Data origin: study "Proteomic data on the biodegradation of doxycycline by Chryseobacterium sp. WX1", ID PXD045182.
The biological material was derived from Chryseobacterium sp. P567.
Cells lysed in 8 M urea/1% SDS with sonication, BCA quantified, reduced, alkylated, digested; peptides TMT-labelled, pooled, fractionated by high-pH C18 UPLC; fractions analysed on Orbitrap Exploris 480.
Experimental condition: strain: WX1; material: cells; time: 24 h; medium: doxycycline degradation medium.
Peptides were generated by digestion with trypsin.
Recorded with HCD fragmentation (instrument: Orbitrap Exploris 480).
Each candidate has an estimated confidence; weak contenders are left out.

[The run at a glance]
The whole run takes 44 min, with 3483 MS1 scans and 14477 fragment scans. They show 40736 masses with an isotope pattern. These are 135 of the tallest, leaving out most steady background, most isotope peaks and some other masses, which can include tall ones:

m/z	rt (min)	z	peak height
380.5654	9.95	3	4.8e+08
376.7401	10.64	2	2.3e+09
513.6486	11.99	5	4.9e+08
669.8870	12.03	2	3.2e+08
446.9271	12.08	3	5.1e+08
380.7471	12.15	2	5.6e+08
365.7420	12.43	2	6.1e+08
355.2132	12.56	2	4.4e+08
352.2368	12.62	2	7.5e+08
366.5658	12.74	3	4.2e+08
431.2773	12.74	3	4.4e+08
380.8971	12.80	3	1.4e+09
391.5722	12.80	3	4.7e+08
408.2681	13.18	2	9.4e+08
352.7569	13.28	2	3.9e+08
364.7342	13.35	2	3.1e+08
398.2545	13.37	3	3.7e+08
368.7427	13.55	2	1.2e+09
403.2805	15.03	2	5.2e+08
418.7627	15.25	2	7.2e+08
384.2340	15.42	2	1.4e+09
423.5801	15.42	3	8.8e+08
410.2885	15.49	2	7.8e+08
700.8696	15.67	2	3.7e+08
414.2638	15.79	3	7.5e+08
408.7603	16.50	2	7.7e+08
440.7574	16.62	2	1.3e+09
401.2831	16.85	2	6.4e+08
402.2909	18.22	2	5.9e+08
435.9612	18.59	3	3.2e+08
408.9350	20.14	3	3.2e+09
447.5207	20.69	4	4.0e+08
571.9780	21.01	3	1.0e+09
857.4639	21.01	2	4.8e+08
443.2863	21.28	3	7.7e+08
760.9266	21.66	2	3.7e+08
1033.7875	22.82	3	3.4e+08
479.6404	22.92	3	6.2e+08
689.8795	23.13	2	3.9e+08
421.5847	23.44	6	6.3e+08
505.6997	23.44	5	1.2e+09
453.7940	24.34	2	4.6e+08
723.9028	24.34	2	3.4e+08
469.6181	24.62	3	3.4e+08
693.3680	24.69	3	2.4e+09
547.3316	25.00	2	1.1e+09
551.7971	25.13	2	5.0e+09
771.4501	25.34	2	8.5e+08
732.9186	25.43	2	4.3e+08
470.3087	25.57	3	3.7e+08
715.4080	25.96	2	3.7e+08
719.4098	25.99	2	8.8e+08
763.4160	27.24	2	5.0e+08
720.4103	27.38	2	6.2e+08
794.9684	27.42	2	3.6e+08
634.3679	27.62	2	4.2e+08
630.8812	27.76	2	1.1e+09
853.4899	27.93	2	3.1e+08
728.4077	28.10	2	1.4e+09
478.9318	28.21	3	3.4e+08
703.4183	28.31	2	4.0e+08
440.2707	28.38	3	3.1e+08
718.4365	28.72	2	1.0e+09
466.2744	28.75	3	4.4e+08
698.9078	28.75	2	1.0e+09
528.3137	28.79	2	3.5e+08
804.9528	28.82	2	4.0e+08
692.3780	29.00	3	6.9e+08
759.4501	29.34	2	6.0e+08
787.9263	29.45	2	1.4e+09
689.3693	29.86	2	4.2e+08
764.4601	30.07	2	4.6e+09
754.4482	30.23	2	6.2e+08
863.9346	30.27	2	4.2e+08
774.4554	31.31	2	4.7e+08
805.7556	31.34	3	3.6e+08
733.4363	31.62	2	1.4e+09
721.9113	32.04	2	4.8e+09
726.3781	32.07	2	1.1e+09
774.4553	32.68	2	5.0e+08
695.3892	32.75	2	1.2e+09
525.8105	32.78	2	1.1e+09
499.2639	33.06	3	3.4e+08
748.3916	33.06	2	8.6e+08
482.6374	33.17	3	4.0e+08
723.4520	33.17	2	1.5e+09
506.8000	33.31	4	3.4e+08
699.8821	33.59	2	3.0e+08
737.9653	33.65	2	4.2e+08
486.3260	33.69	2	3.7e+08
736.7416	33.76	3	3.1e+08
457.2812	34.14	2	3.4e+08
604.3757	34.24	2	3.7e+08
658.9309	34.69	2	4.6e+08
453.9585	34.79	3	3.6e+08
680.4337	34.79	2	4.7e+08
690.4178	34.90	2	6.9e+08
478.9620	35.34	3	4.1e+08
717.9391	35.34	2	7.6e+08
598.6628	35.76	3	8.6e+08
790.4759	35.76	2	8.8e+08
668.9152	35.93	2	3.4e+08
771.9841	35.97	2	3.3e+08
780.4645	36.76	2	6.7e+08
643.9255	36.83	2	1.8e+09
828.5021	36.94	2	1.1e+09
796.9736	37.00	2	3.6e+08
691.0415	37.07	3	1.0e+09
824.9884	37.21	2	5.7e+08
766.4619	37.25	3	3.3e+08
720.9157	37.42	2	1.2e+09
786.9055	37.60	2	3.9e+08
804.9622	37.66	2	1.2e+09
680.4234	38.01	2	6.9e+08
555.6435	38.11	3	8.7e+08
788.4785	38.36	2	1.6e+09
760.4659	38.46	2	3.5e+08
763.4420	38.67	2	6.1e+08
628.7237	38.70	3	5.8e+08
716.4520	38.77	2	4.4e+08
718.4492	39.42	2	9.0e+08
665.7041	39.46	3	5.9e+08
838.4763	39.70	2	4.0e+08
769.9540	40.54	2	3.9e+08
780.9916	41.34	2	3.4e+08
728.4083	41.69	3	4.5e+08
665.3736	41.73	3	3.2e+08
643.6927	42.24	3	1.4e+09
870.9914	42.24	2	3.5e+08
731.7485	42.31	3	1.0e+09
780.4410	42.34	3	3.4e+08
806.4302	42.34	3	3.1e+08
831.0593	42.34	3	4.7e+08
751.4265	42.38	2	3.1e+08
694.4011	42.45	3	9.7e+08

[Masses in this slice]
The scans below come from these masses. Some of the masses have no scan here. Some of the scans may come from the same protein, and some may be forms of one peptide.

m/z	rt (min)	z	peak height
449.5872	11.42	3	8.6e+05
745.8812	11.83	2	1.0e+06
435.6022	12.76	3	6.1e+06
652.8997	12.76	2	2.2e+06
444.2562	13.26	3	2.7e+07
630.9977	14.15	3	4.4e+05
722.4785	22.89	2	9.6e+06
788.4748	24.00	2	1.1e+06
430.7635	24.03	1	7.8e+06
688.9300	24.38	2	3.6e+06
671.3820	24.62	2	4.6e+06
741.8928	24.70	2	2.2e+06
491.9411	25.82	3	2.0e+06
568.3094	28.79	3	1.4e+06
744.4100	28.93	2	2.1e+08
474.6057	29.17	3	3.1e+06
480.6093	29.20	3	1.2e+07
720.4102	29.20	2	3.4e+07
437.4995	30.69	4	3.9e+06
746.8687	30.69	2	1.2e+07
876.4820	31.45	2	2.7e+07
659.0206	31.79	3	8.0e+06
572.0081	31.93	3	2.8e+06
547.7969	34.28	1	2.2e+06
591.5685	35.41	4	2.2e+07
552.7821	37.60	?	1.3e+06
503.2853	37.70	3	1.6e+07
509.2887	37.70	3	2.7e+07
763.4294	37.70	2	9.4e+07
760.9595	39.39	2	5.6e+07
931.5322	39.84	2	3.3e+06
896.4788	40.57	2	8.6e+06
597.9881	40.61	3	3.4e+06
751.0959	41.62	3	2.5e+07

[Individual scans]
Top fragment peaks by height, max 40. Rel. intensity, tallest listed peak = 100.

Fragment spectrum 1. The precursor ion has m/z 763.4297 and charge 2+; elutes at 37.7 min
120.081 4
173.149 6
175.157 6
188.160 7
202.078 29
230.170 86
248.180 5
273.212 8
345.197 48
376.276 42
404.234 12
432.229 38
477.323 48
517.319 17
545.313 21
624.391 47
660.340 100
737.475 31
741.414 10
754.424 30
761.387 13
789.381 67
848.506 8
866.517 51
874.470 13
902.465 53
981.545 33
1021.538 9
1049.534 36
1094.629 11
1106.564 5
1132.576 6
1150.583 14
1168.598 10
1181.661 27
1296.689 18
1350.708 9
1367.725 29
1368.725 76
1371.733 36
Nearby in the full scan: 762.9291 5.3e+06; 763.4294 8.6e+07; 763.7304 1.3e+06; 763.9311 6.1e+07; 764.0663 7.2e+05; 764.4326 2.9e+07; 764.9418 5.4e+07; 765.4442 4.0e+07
Fragment matches:
376.28 → y_1 +K[TMT6plex]
477.32 → y_2 +T
624.39 → y_3 +F
737.48 → y_4 +L
866.52 → y_5 +E
981.55 → y_6 +D
1094.63 → y_7 +I
1181.66 → y_8 +S
345.20 → b_1 +[TMT6plex]-D
432.23 → b_2 +S
545.31 → b_3 +I
660.34 → b_4 +D
789.38 → b_5 +E
902.47 → b_6 +L
1049.53 → b_7 +F
1150.58 → b_8 +T
848.51 → y_5-H2O
1132.58 → b_8-H2O
404.23 → a_2
517.32 → a_3
761.39 → a_5
874.47 → a_6
1021.54 → a_7
754.42 → p-H2O^2
120.08 → immonium F
230.17 → whole tag
Top hit: [TMT6plex]-DSIDELFTK[TMT6plex]
Reliability: very strong
Other possibilities: none close

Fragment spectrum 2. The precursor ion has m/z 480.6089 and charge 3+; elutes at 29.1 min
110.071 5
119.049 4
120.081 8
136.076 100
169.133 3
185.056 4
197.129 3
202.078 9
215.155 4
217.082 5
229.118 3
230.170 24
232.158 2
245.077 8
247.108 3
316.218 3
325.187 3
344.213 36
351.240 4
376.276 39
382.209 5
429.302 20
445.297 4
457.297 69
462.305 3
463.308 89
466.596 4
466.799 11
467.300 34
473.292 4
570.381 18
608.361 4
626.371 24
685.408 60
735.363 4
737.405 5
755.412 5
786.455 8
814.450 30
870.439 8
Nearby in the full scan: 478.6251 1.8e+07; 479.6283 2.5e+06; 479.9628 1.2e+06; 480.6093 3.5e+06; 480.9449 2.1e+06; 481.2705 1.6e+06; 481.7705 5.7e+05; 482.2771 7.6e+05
Fragment matches:
376.28 → y_1 +K[TMT6plex]
463.31 → y_2 +S
232.16 → y_2^2
626.37 → y_3 +Y
755.41 → y_4 +E
870.44 → y_5 +D
344.21 → b_1 +[TMT6plex]-N
457.30 → b_2 +I
570.38 → b_3 +I
685.41 → b_4 +D
814.45 → b_5 +E
445.30 → y_2-H2O
608.36 → y_3-H2O
737.41 → y_4-H2O
316.22 → a_1
429.30 → a_2
786.46 → a_5
217.08 → int. DE-CO
229.12 → int. ID
245.08 → int. DE
136.08 → immonium Y
230.17 → whole tag
Top hit: [TMT6plex]-NIIDEYSK[TMT6plex]
Reliability: very strong
Other possibilities: none close

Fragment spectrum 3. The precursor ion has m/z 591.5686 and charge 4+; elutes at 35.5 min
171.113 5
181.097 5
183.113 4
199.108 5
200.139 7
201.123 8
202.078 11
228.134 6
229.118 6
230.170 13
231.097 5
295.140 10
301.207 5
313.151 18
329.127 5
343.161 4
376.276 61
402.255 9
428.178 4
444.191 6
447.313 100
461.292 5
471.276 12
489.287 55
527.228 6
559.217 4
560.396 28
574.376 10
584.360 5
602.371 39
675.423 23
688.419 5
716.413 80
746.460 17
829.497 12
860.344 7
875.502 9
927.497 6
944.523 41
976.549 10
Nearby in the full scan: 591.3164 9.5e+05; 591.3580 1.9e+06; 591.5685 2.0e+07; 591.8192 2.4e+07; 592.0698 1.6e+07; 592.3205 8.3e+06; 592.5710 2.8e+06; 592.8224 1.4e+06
Fragment matches:
376.28 → y_1 +K[TMT6plex]
447.31 → y_2 +A
560.40 → y_3 +L
675.42 → y_4 +D
746.46 → y_5 +A
875.50 → y_6 +E
976.55 → y_7 +T
301.21 → b_1 +[TMT6plex]-A
402.26 → b_2 +T
489.29 → b_3 +S
602.37 → b_4 +I
716.41 → b_5 +N
829.50 → b_6 +I
944.52 → b_7 +D
471.28 → b_3-H2O
584.36 → b_4-H2O
927.50 → b_7-NH3
461.29 → a_3
574.38 → a_4
688.42 → a_5
171.11 → int. PT-CO
181.10 → int. PT-H2O
183.11 → int. SI-H2O
199.11 → int. PT
200.14 → int. IN-CO
201.12 → int. SI
228.13 → int. IN
229.12 → int. ID
231.10 → int. TE
295.14 → int. PTN-H2O
313.15 → int. PTN
343.16 → int. NID
428.18 → int. DPTN
444.19 → int. PTNM
230.17 → whole tag
Top hit: [TMT6plex]-ATSINIDPTNMTEADLAK[TMT6plex]
Reliability: very strong
Other possibilities: none close

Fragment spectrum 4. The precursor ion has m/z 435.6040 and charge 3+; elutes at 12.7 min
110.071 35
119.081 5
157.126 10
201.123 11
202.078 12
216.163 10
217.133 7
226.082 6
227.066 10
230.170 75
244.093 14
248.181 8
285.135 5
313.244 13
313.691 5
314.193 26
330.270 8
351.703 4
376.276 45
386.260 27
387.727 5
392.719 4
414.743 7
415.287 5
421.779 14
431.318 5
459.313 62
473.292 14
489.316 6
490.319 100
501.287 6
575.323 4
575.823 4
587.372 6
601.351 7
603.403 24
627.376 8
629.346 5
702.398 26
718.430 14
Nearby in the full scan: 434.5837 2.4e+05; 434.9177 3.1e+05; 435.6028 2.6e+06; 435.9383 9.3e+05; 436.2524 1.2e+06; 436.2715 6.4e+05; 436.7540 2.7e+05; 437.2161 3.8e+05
Fragment matches:
376.28 → y_1 +K[TMT6plex]
490.32 → y_2 +N
603.40 → y_3 +L
718.43 → y_4 +D
459.31 → b_2 +TK[TMT6plex]
587.37 → b_3 +Q
702.40 → b_4 +D
351.70 → b_4^2
473.29 → y_2-NH3
414.74 → y_5-H2O^2
431.32 → a_2
244.09 → int. QD
601.35 → int. K[TMT6plex]QD
230.17 → whole tag
Top hit: TK[TMT6plex]QDLNK[TMT6plex]
Reliability: very strong
Other possibilities: none close

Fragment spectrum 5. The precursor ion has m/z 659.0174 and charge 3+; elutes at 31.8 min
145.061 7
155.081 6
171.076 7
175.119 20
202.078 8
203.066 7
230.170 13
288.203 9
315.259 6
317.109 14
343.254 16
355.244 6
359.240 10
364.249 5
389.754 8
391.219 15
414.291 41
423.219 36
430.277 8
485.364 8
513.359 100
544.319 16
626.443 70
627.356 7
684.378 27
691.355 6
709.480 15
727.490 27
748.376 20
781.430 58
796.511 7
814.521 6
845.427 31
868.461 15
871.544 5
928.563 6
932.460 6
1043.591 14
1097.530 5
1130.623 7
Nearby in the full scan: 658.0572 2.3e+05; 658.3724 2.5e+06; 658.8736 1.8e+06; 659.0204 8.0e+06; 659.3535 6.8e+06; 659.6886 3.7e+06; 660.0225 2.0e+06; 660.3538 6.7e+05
Fragment matches:
175.12 → y_1 +R
288.20 → y_2 +L
359.24 → y_3 +A
430.28 → y_4 +A
544.32 → y_5 +N
691.36 → y_6 +M[Oxidation]
748.38 → y_7 +G
845.43 → y_8 +P
423.22 → y_8^2
932.46 → y_9 +S
343.25 → b_1 +[TMT6plex]-I
414.29 → b_2 +A
513.36 → b_3 +V
626.44 → b_4 +L
727.49 → b_5 +T
814.52 → b_6 +S
871.54 → b_7 +G
928.56 → b_8 +G
1043.59 → b_9 +D
1130.62 → b_10 +S
627.36 → y_6-CH4SO
684.38 → y_7-CH4SO
781.43 → y_8-CH4SO
391.22 → y_8-CH4SO^2
868.46 → y_9-CH4SO
1097.53 → y_12-CH4SO
709.48 → b_5-H2O
796.51 → b_6-H2O
315.26 → a_1
485.36 → a_3
145.06 → int. SG
155.08 → int. PG
203.07 → int. DS
317.11 → int. SGGD
230.17 → whole tag
Top hit: [TMT6plex]-IAVLTSGGDSPGM[Oxidation]NAALR
Reliability: very strong
Other possibilities: none close

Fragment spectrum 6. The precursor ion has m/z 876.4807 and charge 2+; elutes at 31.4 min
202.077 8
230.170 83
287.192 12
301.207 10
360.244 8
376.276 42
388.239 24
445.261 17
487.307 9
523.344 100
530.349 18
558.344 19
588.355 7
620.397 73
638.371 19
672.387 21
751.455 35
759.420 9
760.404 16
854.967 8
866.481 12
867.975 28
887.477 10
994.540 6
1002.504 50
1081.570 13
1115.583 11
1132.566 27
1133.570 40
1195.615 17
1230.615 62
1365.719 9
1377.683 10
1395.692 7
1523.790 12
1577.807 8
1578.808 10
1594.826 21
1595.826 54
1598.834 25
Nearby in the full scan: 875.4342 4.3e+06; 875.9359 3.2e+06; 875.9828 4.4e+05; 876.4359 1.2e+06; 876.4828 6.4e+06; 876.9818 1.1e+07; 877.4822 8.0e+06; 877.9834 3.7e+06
Fragment matches:
376.28 → y_1 +K[TMT6plex]
523.34 → y_2 +F
620.40 → y_3 +P
301.21 → b_1 +[TMT6plex]-A
388.24 → b_2 +S
487.31 → b_3 +V
588.36 → b_4 +T
760.40 → b_6 +GD
1132.57 → b_10
360.24 → a_2
867.98 → p-NH3^2
230.17 → whole tag
Top hit: [TMT6plex]-ASVTGDTVGDPFK[TMT6plex]
Reliability: very strong
Other possibilities: none close

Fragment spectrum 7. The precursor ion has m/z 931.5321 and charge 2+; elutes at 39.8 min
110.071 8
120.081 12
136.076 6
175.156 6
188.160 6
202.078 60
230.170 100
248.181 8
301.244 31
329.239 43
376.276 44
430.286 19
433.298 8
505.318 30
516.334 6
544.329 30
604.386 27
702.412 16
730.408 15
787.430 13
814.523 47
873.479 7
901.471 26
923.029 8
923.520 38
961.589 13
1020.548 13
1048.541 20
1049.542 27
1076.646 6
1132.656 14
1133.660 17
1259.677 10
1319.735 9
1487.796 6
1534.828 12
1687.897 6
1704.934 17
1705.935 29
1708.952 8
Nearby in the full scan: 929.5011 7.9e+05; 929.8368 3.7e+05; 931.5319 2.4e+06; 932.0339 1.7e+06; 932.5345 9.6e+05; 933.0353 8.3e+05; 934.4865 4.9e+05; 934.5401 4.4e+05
Fragment matches:
376.28 → y_1 +K[TMT6plex]
505.32 → y_2 +E
604.39 → y_3 +V
814.52 → y_5 +PI
961.59 → y_6 +F
1132.66 → y_8 +GN
329.24 → b_1 +[TMT6plex]-V
430.29 → b_2 +T
544.33 → b_3 +N
730.41 → b_4 +W
787.43 → b_5 +G
901.47 → b_6 +N
1048.54 → b_7 +F
301.24 → a_1
516.33 → a_3
702.41 → a_4
873.48 → a_6
1020.55 → a_7
120.08 → immonium F
230.17 → whole tag
1133.66 → y_8 isotope
Top hit: [TMT6plex]-VTNWGNFPIVEK[TMT6plex]
Reliability: very strong
Other possibilities: none close

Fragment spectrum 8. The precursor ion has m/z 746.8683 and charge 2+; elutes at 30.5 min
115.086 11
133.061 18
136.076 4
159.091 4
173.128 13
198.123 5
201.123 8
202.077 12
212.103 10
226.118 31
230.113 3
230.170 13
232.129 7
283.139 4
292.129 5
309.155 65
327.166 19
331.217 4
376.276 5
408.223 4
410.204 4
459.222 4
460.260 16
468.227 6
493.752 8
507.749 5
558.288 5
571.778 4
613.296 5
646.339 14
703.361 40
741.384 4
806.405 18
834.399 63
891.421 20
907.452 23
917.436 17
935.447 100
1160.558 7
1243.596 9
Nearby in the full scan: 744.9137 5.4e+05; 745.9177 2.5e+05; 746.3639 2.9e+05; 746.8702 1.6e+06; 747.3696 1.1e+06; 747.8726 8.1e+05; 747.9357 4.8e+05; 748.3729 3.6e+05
Fragment matches:
133.06 → y_1 +N
232.13 → y_2 +V
558.29 → y_5 +PQT
331.22 → b_1 +[TMT6plex]-T
460.26 → b_2 +E
646.34 → b_3 +W
703.36 → b_4 +G
834.40 → b_5 +M
935.45 → b_6 +T
1160.56 → b_8 +PQ
917.44 → b_6-H2O
1243.60 → b_9-H2O
806.41 → a_5
907.45 → a_6
173.13 → int. TV-CO
198.12 → int. PQ-CO
201.12 → int. TV
212.10 → int. QT-H2O
226.12 → int. PQ
230.11 → int. QT
309.16 → int. TPQ-H2O
327.17 → int. TPQ
159.09 → immonium W
230.17 → whole tag
Top hit: [TMT6plex]-TEWGMTPQTVN
Reliability: very strong
Other possibilities: none close

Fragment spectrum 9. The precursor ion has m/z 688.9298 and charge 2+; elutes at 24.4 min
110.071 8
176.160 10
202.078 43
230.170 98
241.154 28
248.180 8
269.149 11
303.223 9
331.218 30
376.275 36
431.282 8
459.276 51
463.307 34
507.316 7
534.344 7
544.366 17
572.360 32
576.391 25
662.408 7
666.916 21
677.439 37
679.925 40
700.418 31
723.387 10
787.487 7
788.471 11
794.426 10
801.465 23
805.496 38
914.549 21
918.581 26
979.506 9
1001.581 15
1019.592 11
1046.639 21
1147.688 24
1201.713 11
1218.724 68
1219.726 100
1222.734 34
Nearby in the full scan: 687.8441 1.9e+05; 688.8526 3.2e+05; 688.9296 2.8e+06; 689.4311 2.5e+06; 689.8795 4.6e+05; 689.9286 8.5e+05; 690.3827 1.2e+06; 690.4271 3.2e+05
Fragment matches:
376.28 → y_1 +K[TMT6plex]
463.31 → y_2 +S
576.39 → y_3 +L
677.44 → y_4 +T
805.50 → y_5 +Q
918.58 → y_6 +I
1046.64 → y_7 +Q
331.22 → b_1 +[TMT6plex]-T
459.28 → b_2 +Q
572.36 → b_3 +I
700.42 → b_4 +Q
801.47 → b_5 +T
914.55 → b_6 +L
1001.58 → b_7 +S
787.49 → y_5-H2O
788.47 → y_5-NH3
303.22 → a_1
431.28 → a_2
544.37 → a_3
679.93 → p-H2O^2
230.17 → whole tag
Top hit: [TMT6plex]-TQIQTLSK[TMT6plex]
Reliability: very strong
Other possibilities: none close

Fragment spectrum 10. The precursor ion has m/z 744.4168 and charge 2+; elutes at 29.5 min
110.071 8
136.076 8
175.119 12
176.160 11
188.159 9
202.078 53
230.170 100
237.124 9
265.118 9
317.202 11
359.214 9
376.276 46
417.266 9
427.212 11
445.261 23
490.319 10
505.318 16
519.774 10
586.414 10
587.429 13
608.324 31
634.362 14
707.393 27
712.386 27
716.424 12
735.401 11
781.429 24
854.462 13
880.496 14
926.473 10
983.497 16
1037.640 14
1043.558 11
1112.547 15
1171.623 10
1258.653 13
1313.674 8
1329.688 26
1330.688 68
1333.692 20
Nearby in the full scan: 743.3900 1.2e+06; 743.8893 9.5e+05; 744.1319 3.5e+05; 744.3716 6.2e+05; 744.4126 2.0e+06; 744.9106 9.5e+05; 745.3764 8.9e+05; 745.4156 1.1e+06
Fragment matches:
376.28 → y_1 +K[TMT6plex]
505.32 → y_2 +E
634.36 → y_3 +E
781.43 → y_4 +F
880.50 → y_5 +V
1043.56 → y_6 +Y
1171.62 → y_8 +GA
317.20 → b_1 +[TMT6plex]-S
445.26 → b_3 +GA
608.32 → b_4 +Y
707.39 → b_5 +V
854.46 → b_6 +F
983.50 → b_7 +E
1112.55 → b_8 +E
417.27 → a_3
735.40 → p-H2O^2
136.08 → immonium Y
230.17 → whole tag
Top hit: [TMT6plex]-SGAYVFEEK[TMT6plex]
Reliability: strong
Other possibilities: none close

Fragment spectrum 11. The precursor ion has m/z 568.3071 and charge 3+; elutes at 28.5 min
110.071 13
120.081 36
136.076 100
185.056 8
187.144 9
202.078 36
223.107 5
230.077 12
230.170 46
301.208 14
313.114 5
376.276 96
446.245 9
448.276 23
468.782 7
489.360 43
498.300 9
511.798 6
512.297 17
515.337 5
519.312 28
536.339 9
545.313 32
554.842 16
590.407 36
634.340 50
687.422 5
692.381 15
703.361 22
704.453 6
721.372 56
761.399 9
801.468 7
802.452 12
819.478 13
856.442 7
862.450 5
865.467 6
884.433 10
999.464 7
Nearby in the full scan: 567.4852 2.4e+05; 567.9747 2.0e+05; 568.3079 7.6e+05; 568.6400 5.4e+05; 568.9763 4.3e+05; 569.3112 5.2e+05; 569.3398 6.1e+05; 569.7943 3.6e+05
Fragment matches:
376.28 → y_1 +K[TMT6plex]
489.36 → y_2 +L
590.41 → y_3 +T
704.45 → y_4 +N
819.48 → y_5 +N[Deamidated]
301.21 → b_1 +[TMT6plex]-A
448.28 → b_2 +F
519.31 → b_3 +A
634.34 → b_4 +N[Deamidated]
721.37 → b_5 +S
884.43 → b_6 +Y
999.46 → b_7 +N[Deamidated]
687.42 → y_4-NH3
801.47 → y_5-H2O
802.45 → y_5-NH3
703.36 → b_5-H2O
856.44 → a_6
230.08 → int. N[Deamidated]N
120.08 → immonium F
136.08 → immonium Y
230.17 → whole tag
Top hit: [TMT6plex]-AFAN[Deamidated]SYN[Deamidated]NTLK[TMT6plex]
Reliability: strong
Other possibilities: none close

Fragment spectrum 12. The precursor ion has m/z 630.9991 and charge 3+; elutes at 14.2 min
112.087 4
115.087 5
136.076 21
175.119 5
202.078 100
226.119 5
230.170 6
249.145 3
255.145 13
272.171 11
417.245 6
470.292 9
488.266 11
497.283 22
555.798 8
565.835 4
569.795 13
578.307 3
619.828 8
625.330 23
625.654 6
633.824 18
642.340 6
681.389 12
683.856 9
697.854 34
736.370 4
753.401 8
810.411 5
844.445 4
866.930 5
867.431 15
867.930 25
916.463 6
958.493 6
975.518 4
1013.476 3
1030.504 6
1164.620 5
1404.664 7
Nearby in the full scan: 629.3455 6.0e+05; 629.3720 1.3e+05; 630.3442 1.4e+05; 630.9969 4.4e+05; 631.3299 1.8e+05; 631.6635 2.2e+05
Fragment matches:
175.12 → y_1 +R
272.17 → y_2 +P
497.28 → y_4 +PQ
249.15 → y_4^2
753.40 → y_6 +QQ
916.46 → y_7 +Y
1030.50 → y_8 +N
1404.66 → y_11 +PNY
975.52 → b_6
488.27 → b_6^2
569.80 → b_7^2 +Y
633.82 → b_8^2 +Q
697.85 → b_9^2 +Q
810.41 → b_11^2 +PQ
255.15 → y_2-NH3
736.37 → y_6-NH3
1013.48 → y_8-NH3
470.29 → b_2-NH3
681.39 → b_4-NH3
844.45 → b_5-NH3
958.49 → b_6-NH3
226.12 → int. QP
112.09 → immonium R-NH3
136.08 → immonium Y
230.17 → whole tag
Top hit: [TMT6plex]-TRPNYNYQQPQPR
Reliability: very strong
Other possibilities: none close

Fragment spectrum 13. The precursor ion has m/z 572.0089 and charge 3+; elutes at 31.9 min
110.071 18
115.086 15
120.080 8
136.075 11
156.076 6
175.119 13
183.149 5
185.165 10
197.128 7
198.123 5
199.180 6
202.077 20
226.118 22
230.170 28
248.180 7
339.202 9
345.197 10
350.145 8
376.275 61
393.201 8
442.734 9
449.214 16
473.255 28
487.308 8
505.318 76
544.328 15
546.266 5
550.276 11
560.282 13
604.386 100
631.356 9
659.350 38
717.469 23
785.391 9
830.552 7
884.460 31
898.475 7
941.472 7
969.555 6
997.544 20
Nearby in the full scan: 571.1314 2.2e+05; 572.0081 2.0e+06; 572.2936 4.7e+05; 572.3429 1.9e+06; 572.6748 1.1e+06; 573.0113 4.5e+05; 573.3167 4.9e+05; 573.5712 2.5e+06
Fragment matches:
376.28 → y_1 +K[TMT6plex]
505.32 → y_2 +E
604.39 → y_3 +V
717.47 → y_4 +I
830.55 → y_5 +L
197.13 → b_2 +VP
449.21 → b_4 +DH
546.27 → b_5 +P
659.35 → b_6 +I
884.46 → b_8 +PQ
442.73 → b_8^2
997.54 → b_9 +L
487.31 → y_2-H2O
631.36 → a_6
969.56 → a_9
198.12 → int. PQ-CO
226.12 → int. PQ
339.20 → int. IPQ
350.15 → int. PDH
560.28 → int. PDHPI
110.07 → immonium H
230.17 → whole tag
Top hit: VPDHPIPQLIVEK[TMT6plex]
Reliability: very strong
Other possibilities: none close

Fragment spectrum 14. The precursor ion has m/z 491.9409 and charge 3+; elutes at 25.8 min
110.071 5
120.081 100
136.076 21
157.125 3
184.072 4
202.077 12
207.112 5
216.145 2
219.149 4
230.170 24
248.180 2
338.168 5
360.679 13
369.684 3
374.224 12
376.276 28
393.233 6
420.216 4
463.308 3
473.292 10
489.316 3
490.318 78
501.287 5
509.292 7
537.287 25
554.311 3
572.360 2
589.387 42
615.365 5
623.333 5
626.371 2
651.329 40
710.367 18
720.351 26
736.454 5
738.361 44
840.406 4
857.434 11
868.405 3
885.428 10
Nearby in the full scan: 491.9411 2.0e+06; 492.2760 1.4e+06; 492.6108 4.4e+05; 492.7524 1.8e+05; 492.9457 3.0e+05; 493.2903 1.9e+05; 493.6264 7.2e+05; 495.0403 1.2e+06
Fragment matches:
376.28 → y_1 +K[TMT6plex]
490.32 → y_2 +N
589.39 → y_3 +V
736.45 → y_4 +F
374.22 → b_2 +[TMT6plex]-SG
537.29 → b_3 +Y
651.33 → b_4 +N
738.36 → b_5 +S
885.43 → b_6 +F
473.29 → y_2-NH3
572.36 → y_3-NH3
720.35 → b_5-H2O
868.41 → b_6-NH3
509.29 → a_3
623.33 → a_4
710.37 → a_5
857.43 → a_6
120.08 → immonium F
136.08 → immonium Y
230.17 → whole tag
Top hit: [TMT6plex]-SGYNSFVNK[TMT6plex]
Reliability: very strong
Other possibilities: none close

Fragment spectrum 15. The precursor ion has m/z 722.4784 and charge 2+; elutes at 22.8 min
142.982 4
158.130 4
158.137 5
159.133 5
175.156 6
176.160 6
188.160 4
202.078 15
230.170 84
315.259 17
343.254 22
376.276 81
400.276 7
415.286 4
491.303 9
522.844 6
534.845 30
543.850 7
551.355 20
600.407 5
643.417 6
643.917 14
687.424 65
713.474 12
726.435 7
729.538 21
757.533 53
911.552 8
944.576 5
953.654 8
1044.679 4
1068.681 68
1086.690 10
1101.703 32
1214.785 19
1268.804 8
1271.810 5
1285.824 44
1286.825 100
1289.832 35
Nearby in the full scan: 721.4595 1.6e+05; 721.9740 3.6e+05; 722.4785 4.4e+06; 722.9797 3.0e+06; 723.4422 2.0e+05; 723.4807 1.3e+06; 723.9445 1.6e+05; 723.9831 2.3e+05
Fragment matches:
376.28 → y_1 +K[TMT6plex]
491.30 → y_2 +D
687.42 → y_4 +PV
1044.68 → y_5 +K[TMT6plex]
522.84 → y_5^2
1101.70 → y_6 +G
551.36 → y_6^2
343.25 → b_1 +[TMT6plex]-I
400.28 → b_2 +G
757.53 → b_3 +K[TMT6plex]
953.65 → b_5 +PV
1068.68 → b_6 +D
534.85 → b_6^2
315.26 → a_1
729.54 → a_3
713.47 → p-H2O^2
415.29 → int. GK[TMT6plex]
230.17 → whole tag
Top hit: [TMT6plex]-IGK[TMT6plex]PVDK[TMT6plex]
Reliability: strong
Other possibilities: none close

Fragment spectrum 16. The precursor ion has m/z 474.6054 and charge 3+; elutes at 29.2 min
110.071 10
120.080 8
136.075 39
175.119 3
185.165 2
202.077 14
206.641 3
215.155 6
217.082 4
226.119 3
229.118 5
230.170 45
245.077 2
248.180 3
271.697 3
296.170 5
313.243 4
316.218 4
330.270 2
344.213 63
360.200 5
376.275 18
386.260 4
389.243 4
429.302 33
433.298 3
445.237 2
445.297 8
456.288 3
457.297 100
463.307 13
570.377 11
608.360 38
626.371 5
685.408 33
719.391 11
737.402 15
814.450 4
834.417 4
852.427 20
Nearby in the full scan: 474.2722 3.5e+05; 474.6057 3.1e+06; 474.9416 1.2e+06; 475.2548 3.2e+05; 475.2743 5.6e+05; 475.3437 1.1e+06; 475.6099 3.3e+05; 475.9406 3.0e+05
Fragment matches:
376.28 → y_1 +K[TMT6plex]
445.30 → y_2 +S[Dehydrated]
608.36 → y_3 +Y
737.40 → y_4 +E
852.43 → y_5 +D
344.21 → b_1 +[TMT6plex]-N
457.30 → b_2 +I
570.38 → b_3 +I
685.41 → b_4 +D
814.45 → b_5 +E
296.17 → y_3-NH3^2
719.39 → y_4-H2O
360.20 → y_4-H2O^2
834.42 → y_5-H2O
316.22 → a_1
429.30 → a_2
217.08 → int. DE-CO
229.12 → int. ID
245.08 → int. DE
136.08 → immonium Y
230.17 → whole tag
Top hit: [TMT6plex]-NIIDEYS[Dehydrated]K[TMT6plex]
Reliability: weak
Other possibilities: [TMT6plex]-NIIDE[Dehydrated]YSK[TMT6plex] [very weak]
The site of the modification is ambiguous.

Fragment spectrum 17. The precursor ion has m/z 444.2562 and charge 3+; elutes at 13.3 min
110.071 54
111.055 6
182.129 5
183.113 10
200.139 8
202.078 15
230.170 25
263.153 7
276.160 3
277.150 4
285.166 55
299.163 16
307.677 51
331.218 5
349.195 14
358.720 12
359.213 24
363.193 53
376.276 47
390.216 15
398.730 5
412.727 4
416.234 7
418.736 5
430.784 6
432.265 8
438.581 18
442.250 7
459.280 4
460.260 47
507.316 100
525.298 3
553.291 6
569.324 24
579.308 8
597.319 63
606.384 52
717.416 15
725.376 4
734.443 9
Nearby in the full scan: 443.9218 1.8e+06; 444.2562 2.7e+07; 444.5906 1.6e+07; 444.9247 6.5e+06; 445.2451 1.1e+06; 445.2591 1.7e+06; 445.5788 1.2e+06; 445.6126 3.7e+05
Fragment matches:
376.28 → y_1 +K[TMT6plex]
507.32 → y_2 +M
606.38 → y_3 +V
734.44 → y_4 +Q
359.21 → b_1 +[TMT6plex]-E
460.26 → b_2 +T
597.32 → b_3 +H
299.16 → b_3^2
725.38 → b_4 +Q
363.19 → b_4^2
412.73 → b_5^2 +V
717.42 → y_4-NH3
442.25 → b_2-H2O
579.31 → b_3-H2O
331.22 → a_1
432.27 → a_2
569.32 → a_3
438.58 → p-NH3^3
110.07 → immonium H
230.17 → whole tag
Top hit: [TMT6plex]-ETHQVMK[TMT6plex]
Reliability: very strong
Other possibilities: none close

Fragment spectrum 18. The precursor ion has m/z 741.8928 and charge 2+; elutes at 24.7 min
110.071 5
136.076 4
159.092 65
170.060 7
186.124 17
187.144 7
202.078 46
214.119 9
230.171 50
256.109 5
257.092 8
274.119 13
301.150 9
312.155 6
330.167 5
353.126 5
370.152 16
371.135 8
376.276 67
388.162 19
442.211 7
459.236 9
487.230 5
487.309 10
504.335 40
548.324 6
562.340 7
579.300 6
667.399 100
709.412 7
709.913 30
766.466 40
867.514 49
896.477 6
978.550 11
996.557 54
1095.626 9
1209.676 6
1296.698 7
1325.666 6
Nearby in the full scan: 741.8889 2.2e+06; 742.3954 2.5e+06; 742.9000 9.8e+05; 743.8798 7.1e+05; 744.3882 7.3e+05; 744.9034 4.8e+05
Fragment matches:
376.28 → y_1 +K[TMT6plex]
504.34 → y_2 +Q
667.40 → y_3 +Y
766.47 → y_4 +V
867.51 → y_5 +T
996.56 → y_6 +E
1095.63 → y_7 +V
1209.68 → y_8 +N
1296.70 → y_9 +S
274.12 → b_2 +WS
388.16 → b_3 +N
487.23 → b_4 +V
487.31 → y_2-NH3
978.55 → y_6-H2O
256.11 → b_2-H2O
370.15 → b_3-H2O
371.14 → b_3-NH3
459.24 → a_4
186.12 → int. NV-CO
214.12 → int. NV
301.15 → int. SNV
312.16 → int. VET-H2O
330.17 → int. VET
136.08 → immonium Y
159.09 → immonium W
230.17 → whole tag
Top hit: WSNVETVYQK[TMT6plex]
Reliability: very strong
Other possibilities: none close

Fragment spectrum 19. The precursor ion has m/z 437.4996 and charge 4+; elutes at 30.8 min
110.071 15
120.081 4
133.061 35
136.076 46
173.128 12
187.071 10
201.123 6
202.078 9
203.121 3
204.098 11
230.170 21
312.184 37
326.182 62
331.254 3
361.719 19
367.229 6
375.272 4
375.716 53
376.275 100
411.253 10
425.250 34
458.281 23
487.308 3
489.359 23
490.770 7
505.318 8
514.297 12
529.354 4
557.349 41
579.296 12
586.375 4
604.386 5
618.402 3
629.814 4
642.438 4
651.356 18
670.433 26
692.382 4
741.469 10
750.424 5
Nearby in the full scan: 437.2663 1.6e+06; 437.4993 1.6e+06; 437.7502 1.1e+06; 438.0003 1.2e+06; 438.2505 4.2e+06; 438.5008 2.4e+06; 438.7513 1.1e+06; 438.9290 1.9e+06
Fragment matches:
376.28 → y_1 +K[TMT6plex]
489.36 → y_2 +L
604.39 → y_3 +D
367.23 → b_1 +[TMT6plex]-H
514.30 → b_2 +F
651.36 → b_3 +H
326.18 → b_3^2
750.42 → b_4 +V
375.72 → b_4^2
425.25 → b_5^2 +V
490.77 → b_6^2 +M
629.81 → b_8^2 +YD
586.38 → y_3-H2O
110.07 → immonium H
120.08 → immonium F
136.08 → immonium Y
230.17 → whole tag
Top hit: [TMT6plex]-HFHVVMYDLK[TMT6plex]
Reliability: very strong
Other possibilities: none close

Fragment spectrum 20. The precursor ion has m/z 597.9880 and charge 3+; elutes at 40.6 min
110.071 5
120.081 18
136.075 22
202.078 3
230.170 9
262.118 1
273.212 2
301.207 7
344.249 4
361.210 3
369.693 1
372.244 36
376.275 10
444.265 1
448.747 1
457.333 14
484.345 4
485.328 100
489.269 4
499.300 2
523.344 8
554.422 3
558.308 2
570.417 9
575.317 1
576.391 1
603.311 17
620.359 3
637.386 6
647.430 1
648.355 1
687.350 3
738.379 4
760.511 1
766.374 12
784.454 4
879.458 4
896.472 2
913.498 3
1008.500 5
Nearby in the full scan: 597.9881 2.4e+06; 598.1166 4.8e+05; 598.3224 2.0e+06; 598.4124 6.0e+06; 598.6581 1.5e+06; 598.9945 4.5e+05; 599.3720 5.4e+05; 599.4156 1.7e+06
Fragment matches:
376.28 → y_1 +K[TMT6plex]
523.34 → y_2 +F
637.39 → y_3 +N
784.45 → y_4 +F
913.50 → y_5 +E
361.21 → b_1 +[TMT6plex]-M
489.27 → b_2 +Q
603.31 → b_3 +N
766.37 → b_4 +Y
879.46 → b_5 +L
1008.50 → b_6 +E
620.36 → y_3-NH3
896.47 → y_5-NH3
575.32 → a_3
738.38 → a_4
120.08 → immonium F
136.08 → immonium Y
230.17 → whole tag
Top hit: [TMT6plex]-MQNYLEFNFK[TMT6plex]
Reliability: very strong
Other possibilities: none close

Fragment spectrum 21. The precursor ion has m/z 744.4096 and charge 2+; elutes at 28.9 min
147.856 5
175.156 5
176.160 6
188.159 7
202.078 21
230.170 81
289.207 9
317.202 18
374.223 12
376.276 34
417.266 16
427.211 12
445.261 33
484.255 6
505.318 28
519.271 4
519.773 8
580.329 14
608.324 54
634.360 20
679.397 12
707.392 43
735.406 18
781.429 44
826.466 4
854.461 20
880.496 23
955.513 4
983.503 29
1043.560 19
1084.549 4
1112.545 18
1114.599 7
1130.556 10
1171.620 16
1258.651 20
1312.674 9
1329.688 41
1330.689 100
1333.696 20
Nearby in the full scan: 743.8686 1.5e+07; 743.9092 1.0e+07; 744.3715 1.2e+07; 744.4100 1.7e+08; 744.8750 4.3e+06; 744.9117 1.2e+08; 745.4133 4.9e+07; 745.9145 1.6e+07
Same precursor as scan 10. The peaks in common include scan 10's b_8, y_1, y_2, y_3, y_4, y_5, y_6 and y_8.
Fragment matches:
376.28 → y_1 +K[TMT6plex]
505.32 → y_2 +E
634.36 → y_3 +E
781.43 → y_4 +F
880.50 → y_5 +V
1043.56 → y_6 +Y
1114.60 → y_7 +A
1171.62 → y_8 +G
317.20 → b_1 +[TMT6plex]-S
374.22 → b_2 +G
445.26 → b_3 +A
608.32 → b_4 +Y
707.39 → b_5 +V
854.46 → b_6 +F
983.50 → b_7 +E
1112.55 → b_8 +E
289.21 → a_1
417.27 → a_3
580.33 → a_4
679.40 → a_5
826.47 → a_6
955.51 → a_7
1084.55 → a_8
735.41 → p-H2O^2
230.17 → whole tag
Top hit: [TMT6plex]-SGAYVFEEK[TMT6plex]
Reliability: very strong
Other possibilities: none close

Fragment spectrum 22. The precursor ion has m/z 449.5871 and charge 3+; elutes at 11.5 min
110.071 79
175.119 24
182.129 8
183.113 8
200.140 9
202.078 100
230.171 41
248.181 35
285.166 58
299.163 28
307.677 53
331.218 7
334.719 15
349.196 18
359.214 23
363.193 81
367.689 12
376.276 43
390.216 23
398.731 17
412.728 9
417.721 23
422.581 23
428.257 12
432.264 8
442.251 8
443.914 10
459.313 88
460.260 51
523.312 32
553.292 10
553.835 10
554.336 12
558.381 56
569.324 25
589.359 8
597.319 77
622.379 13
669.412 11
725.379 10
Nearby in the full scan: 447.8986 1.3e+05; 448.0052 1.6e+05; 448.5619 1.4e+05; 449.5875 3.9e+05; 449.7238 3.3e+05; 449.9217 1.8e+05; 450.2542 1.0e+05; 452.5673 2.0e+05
Relative to scan 17, this peptide measures about 15.99 Da heavier. Shared peaks include scan 17's b_1, b_2, b_3, b_3^2, b_4, b_4^2, b_5^2 and y_1. Shifted by that mass: that scan's y_2 to 523.31, y_3 to 622.38.
Fragment matches:
376.28 → y_1 +K[TMT6plex]
523.31 → y_2 +M[Oxidation]
622.38 → y_3 +V
359.21 → b_1 +[TMT6plex]-E
460.26 → b_2 +T
597.32 → b_3 +H
299.16 → b_3^2
725.38 → b_4 +Q
363.19 → b_4^2
412.73 → b_5^2 +V
459.31 → y_2-CH4SO
558.38 → y_3-CH4SO
442.25 → b_2-H2O
331.22 → a_1
432.26 → a_2
569.32 → a_3
428.26 → p-CH4SO^3
443.91 → p-NH3^3
110.07 → immonium H
230.17 → whole tag
Top hit: [TMT6plex]-ETHQVM[Oxidation]K[TMT6plex]
Reliability: very strong
Other possibilities: none close

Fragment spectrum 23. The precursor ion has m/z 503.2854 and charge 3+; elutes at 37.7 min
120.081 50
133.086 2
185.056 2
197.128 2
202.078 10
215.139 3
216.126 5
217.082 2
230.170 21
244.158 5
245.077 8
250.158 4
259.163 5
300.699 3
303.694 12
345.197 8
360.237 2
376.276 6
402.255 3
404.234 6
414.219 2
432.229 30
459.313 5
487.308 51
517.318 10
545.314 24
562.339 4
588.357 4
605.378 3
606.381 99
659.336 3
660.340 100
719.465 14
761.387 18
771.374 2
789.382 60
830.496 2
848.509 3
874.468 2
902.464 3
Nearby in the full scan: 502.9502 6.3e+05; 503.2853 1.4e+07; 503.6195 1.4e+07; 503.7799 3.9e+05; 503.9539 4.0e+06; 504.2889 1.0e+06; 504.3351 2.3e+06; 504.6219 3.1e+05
Compared with scan 1, this peptide measures about 18.01 Da lighter. The peaks in common include scan 1's b_1, b_2, b_3, b_4, b_5, b_6 and y_1. Shifted by that mass: scan 1's y_2 to 459.31, y_3 to 606.38, y_4 to 719.47, y_5 to 848.51.
Fragment matches:
376.28 → y_1 +K[TMT6plex]
459.31 → y_2 +T[Dehydrated]
606.38 → y_3 +F
303.69 → y_3^2
719.47 → y_4 +L
360.24 → y_4^2
848.51 → y_5 +E
345.20 → b_1 +[TMT6plex]-D
432.23 → b_2 +S
545.31 → b_3 +I
660.34 → b_4 +D
789.38 → b_5 +E
902.46 → b_6 +L
830.50 → y_5-H2O
414.22 → b_2-H2O
771.37 → b_5-H2O
404.23 → a_2
517.32 → a_3
761.39 → a_5
874.47 → a_6
217.08 → int. DE-CO
245.08 → int. DE
120.08 → immonium F
230.17 → whole tag
Top hit: [TMT6plex]-DSIDELFT[Dehydrated]K[TMT6plex]
Reliability: strong
Other possibilities: none close

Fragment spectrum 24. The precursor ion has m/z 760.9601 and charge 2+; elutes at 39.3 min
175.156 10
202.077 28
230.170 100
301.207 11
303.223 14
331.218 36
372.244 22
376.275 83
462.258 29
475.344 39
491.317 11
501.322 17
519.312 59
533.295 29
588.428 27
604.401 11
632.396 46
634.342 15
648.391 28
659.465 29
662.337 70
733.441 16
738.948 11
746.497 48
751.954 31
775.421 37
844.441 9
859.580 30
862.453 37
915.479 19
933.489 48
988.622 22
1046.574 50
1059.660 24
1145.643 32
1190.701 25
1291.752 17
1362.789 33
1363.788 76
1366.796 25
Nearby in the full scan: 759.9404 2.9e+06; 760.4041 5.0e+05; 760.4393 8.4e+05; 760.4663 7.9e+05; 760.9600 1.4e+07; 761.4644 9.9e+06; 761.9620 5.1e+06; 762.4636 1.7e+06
Fragment matches:
376.28 → y_1 +K[TMT6plex]
475.34 → y_2 +V
588.43 → y_3 +L
659.47 → y_4 +A
746.50 → y_5 +S
859.58 → y_6 +L
988.62 → y_7 +E
1059.66 → y_8 +A
1190.70 → y_9 +M
331.22 → b_1 +[TMT6plex]-T
462.26 → b_2 +M
533.30 → b_3 +A
662.34 → b_4 +E
775.42 → b_5 +L
862.45 → b_6 +S
933.49 → b_7 +A
1046.57 → b_8 +L
1145.64 → b_9 +V
844.44 → b_6-H2O
915.48 → b_7-H2O
303.22 → a_1
634.34 → a_4
751.95 → p-H2O^2
230.17 → whole tag
Top hit: [TMT6plex]-TMAELSALVK[TMT6plex]
Reliability: very strong
Other possibilities: none close

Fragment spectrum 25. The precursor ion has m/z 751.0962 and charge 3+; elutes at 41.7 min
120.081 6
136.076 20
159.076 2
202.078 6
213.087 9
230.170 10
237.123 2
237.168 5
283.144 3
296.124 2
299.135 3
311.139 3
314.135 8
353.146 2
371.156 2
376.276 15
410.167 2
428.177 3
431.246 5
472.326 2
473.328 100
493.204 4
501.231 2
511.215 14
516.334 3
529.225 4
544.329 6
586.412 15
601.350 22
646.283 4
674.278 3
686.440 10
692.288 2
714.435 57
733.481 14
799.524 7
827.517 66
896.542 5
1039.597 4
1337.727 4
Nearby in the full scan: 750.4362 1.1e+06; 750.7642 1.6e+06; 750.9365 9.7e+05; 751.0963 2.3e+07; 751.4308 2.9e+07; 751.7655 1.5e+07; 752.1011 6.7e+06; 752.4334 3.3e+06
Fragment matches:
376.28 → y_1 +K[TMT6plex]
473.33 → y_2 +P
237.17 → y_2^2
586.41 → y_3 +L
733.48 → y_4 +F
896.54 → y_5 +Y
431.25 → b_2 +[TMT6plex]-SN
544.33 → b_3 +I
601.35 → b_4 +G
714.44 → b_5 +L
827.52 → b_6 +I
1039.60 → b_8 +PD
1337.73 → b_12-H2O
516.33 → a_3
686.44 → a_5
799.52 → a_6
159.08 → int. TG
213.09 → int. PD
283.14 → int. YF-CO
296.12 → int. PDT-H2O
311.14 → int. YF
314.14 → int. PDT
371.16 → int. PDTG
428.18 → int. PDTGG
529.23 → int. PDTGGT
120.08 → immonium F
136.08 → immonium Y
230.17 → whole tag
Top hit: [TMT6plex]-SNIGLIPDTGGTYFLPK[TMT6plex]
Reliability: very strong
Other possibilities: none close

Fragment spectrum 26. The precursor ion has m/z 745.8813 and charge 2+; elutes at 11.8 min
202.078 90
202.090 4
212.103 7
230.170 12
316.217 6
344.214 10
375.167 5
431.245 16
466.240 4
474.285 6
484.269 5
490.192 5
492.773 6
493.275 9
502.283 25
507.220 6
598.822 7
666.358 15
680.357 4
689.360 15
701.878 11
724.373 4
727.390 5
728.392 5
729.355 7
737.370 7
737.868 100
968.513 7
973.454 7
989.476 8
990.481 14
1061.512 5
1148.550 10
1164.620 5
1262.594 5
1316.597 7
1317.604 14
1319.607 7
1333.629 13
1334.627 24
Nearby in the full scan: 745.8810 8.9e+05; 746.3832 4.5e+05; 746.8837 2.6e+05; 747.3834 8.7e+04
Fragment matches:
507.22 → y_4
989.48 → y_8
344.21 → b_1 +[TMT6plex]-N
431.25 → b_2 +S
502.28 → b_3 +A
727.39 → b_5 +PQ
492.77 → b_7^2 +TR
490.19 → y_4-NH3
484.27 → b_3-H2O
316.22 → a_1
474.29 → a_3
737.37 → p-NH3^2
375.17 → int. PNY
230.17 → whole tag
Top hit: [TMT6plex]-NSAPQTRPNYN
Reliability: very strong
Other possibilities: none close

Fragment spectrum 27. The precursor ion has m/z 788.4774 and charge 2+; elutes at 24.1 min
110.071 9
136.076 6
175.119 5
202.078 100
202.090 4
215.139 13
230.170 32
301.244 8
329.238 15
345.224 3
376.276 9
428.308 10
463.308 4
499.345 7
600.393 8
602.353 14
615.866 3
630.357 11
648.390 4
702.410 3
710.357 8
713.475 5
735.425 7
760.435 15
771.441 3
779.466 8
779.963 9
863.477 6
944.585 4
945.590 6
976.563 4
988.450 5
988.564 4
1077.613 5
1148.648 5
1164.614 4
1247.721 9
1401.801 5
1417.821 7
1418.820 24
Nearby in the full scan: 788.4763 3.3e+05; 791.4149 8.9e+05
Fragment matches:
376.28 → y_1 +K[TMT6plex]
463.31 → y_2 +S
648.39 → y_4 +GQ
735.43 → y_5 +S
863.48 → y_6 +Q
976.56 → y_7 +L
1077.61 → y_8 +T
1148.65 → y_9 +A
1247.72 → y_10 +V
329.24 → b_1 +[TMT6plex]-V
428.31 → b_2 +V
499.35 → b_3 +A
600.39 → b_4 +T
713.48 → b_5 +L
301.24 → a_1
779.47 → p-H2O^2
779.96 → p-NH3^2
230.17 → whole tag
Top hit: [TMT6plex]-VVATLQSGQSK[TMT6plex]
Reliability: very strong
Other possibilities: none close

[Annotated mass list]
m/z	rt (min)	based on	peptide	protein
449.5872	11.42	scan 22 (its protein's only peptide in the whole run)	[TMT6plex]-ETHQVM[Oxidation]K[TMT6plex]	RidA family protein (A0A1Z3W795) (rests on one peptide)
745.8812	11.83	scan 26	[TMT6plex]-NSAPQTRPNYN	Prolyl-tRNA synthetase (A0A411DLE5)
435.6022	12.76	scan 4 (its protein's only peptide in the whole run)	TK[TMT6plex]QDLNK[TMT6plex]	YtxH domain-containing protein (A0A411DSD3) (rests on one peptide)
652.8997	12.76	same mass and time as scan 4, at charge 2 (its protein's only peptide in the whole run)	TK[TMT6plex]QDLNK[TMT6plex]	YtxH domain-containing protein (A0A411DSD3) (rests on one peptide)
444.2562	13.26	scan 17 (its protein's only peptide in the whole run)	[TMT6plex]-ETHQVMK[TMT6plex]	RidA family protein (A0A1Z3W795) (rests on one peptide)
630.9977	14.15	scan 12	[TMT6plex]-TRPNYNYQQPQPR	Prolyl-tRNA synthetase (A0A411DLE5)
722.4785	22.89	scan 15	[TMT6plex]-IGK[TMT6plex]PVDK[TMT6plex]	M13 family peptidase (A0A411DQR6)
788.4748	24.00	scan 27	[TMT6plex]-VVATLQSGQSK[TMT6plex]	DUF4295 domain-containing protein (A0A411DK50)
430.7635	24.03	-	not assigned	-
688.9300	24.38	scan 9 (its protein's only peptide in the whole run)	[TMT6plex]-TQIQTLSK[TMT6plex]	3'-5' exonuclease (A0A411DP75) (rests on one peptide)
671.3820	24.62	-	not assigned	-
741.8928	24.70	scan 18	WSNVETVYQK[TMT6plex]	LemA family protein (A0A411DPE2)
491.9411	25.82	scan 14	[TMT6plex]-SGYNSFVNK[TMT6plex]	LemA family protein (A0A411DPE2)
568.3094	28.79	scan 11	[TMT6plex]-AFAN[Deamidated]SYN[Deamidated]NTLK[TMT6plex]	Enoyl-CoA hydratase (A0A411DSP0)
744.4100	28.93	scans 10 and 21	[TMT6plex]-SGAYVFEEK[TMT6plex]	DUF4295 domain-containing protein (A0A411DK50)
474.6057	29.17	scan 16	[TMT6plex]-NIIDEYS[Dehydrated]K[TMT6plex] (only a guess)	Alpha/beta hydrolase (A0A411DKU3), if the peptide is right
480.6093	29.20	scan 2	[TMT6plex]-NIIDEYSK[TMT6plex]	Alpha/beta hydrolase (A0A411DKU3)
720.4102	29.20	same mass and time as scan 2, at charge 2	[TMT6plex]-NIIDEYSK[TMT6plex]	Alpha/beta hydrolase (A0A411DKU3)
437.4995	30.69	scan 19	[TMT6plex]-HFHVVMYDLK[TMT6plex]	Alpha/beta hydrolase (A0A411DKU3)
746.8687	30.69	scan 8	[TMT6plex]-TEWGMTPQTVN	M13 family peptidase (A0A411DQR6)
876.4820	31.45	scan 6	[TMT6plex]-ASVTGDTVGDPFK[TMT6plex]	hppA
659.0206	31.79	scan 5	[TMT6plex]-IAVLTSGGDSPGM[Oxidation]NAALR	pfkA
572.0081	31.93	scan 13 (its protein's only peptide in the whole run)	VPDHPIPQLIVEK[TMT6plex]	Threonylcarbamoyl-AMP synthase (A0A411DMI9) (rests on one peptide)
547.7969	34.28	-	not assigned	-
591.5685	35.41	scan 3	[TMT6plex]-ATSINIDPTNMTEADLAK[TMT6plex]	LemA family protein (A0A411DPE2)
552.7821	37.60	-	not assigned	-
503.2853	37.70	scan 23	[TMT6plex]-DSIDELFT[Dehydrated]K[TMT6plex]	pfkA
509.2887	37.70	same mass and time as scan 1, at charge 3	[TMT6plex]-DSIDELFTK[TMT6plex]	pfkA
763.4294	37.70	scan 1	[TMT6plex]-DSIDELFTK[TMT6plex]	pfkA
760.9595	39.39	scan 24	[TMT6plex]-TMAELSALVK[TMT6plex]	M13 family peptidase (A0A411DQR6)
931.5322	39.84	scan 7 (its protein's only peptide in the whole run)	[TMT6plex]-VTNWGNFPIVEK[TMT6plex]	FAD-binding oxidoreductase (A0A411DQV4) (rests on one peptide)
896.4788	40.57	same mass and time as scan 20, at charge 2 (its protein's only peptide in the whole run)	[TMT6plex]-MQNYLEFNFK[TMT6plex]	prmA (rests on one peptide)
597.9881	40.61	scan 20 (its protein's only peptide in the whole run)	[TMT6plex]-MQNYLEFNFK[TMT6plex]	prmA (rests on one peptide)
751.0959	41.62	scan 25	[TMT6plex]-SNIGLIPDTGGTYFLPK[TMT6plex]	Enoyl-CoA hydratase (A0A411DSP0)

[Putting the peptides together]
- Scans 1, 5 and 23: 2 peptides of ATP-dependent 6-phosphofructokinase (pfkA, A0A411DKE8, Chryseobacterium indologenes). These scans cover residues 9-26 and 202-210 of its 328 residues.
- Scans 2 and 19: 2 peptides of Alpha/beta hydrolase (EU348_06895, A0A411DKU3, Chryseobacterium indologenes). These scans cover residues 48-57 and 131-138 of its 260 residues. Scan 16 may belong here too.
- Scans 3, 14 and 18: 3 peptides of LemA family protein (EU348_13980, A0A411DPE2, Chryseobacterium indologenes). These scans cover residues 29-37, 45-54 and 87-104 of its 201 residues.
- Scans 8, 15 and 24: 3 peptides of M13 family peptidase (EU348_16580, A0A411DQR6, Chryseobacterium indologenes). These scans cover residues 257-266 and 463-480 of its 685 residues.
- Scans 10, 21 and 27: 2 peptides of DUF4295 domain-containing protein (EU348_05880, A0A411DK50, Chryseobacterium indologenes). These scans cover residues 5-15 and 29-37 of its 50 residues.
- Scans 11 and 25: 2 peptides of Enoyl-CoA hydratase (EU348_20050, A0A411DSP0, Chryseobacterium indologenes). These scans cover residues 141-157 and 219-229 of its 266 residues.
- Scans 12 and 26: 2 peptides of Prolyl-tRNA synthetase (EU348_08325, A0A411DLE5, Chryseobacterium indologenes). These scans cover residues 299-316 of its 366 residues.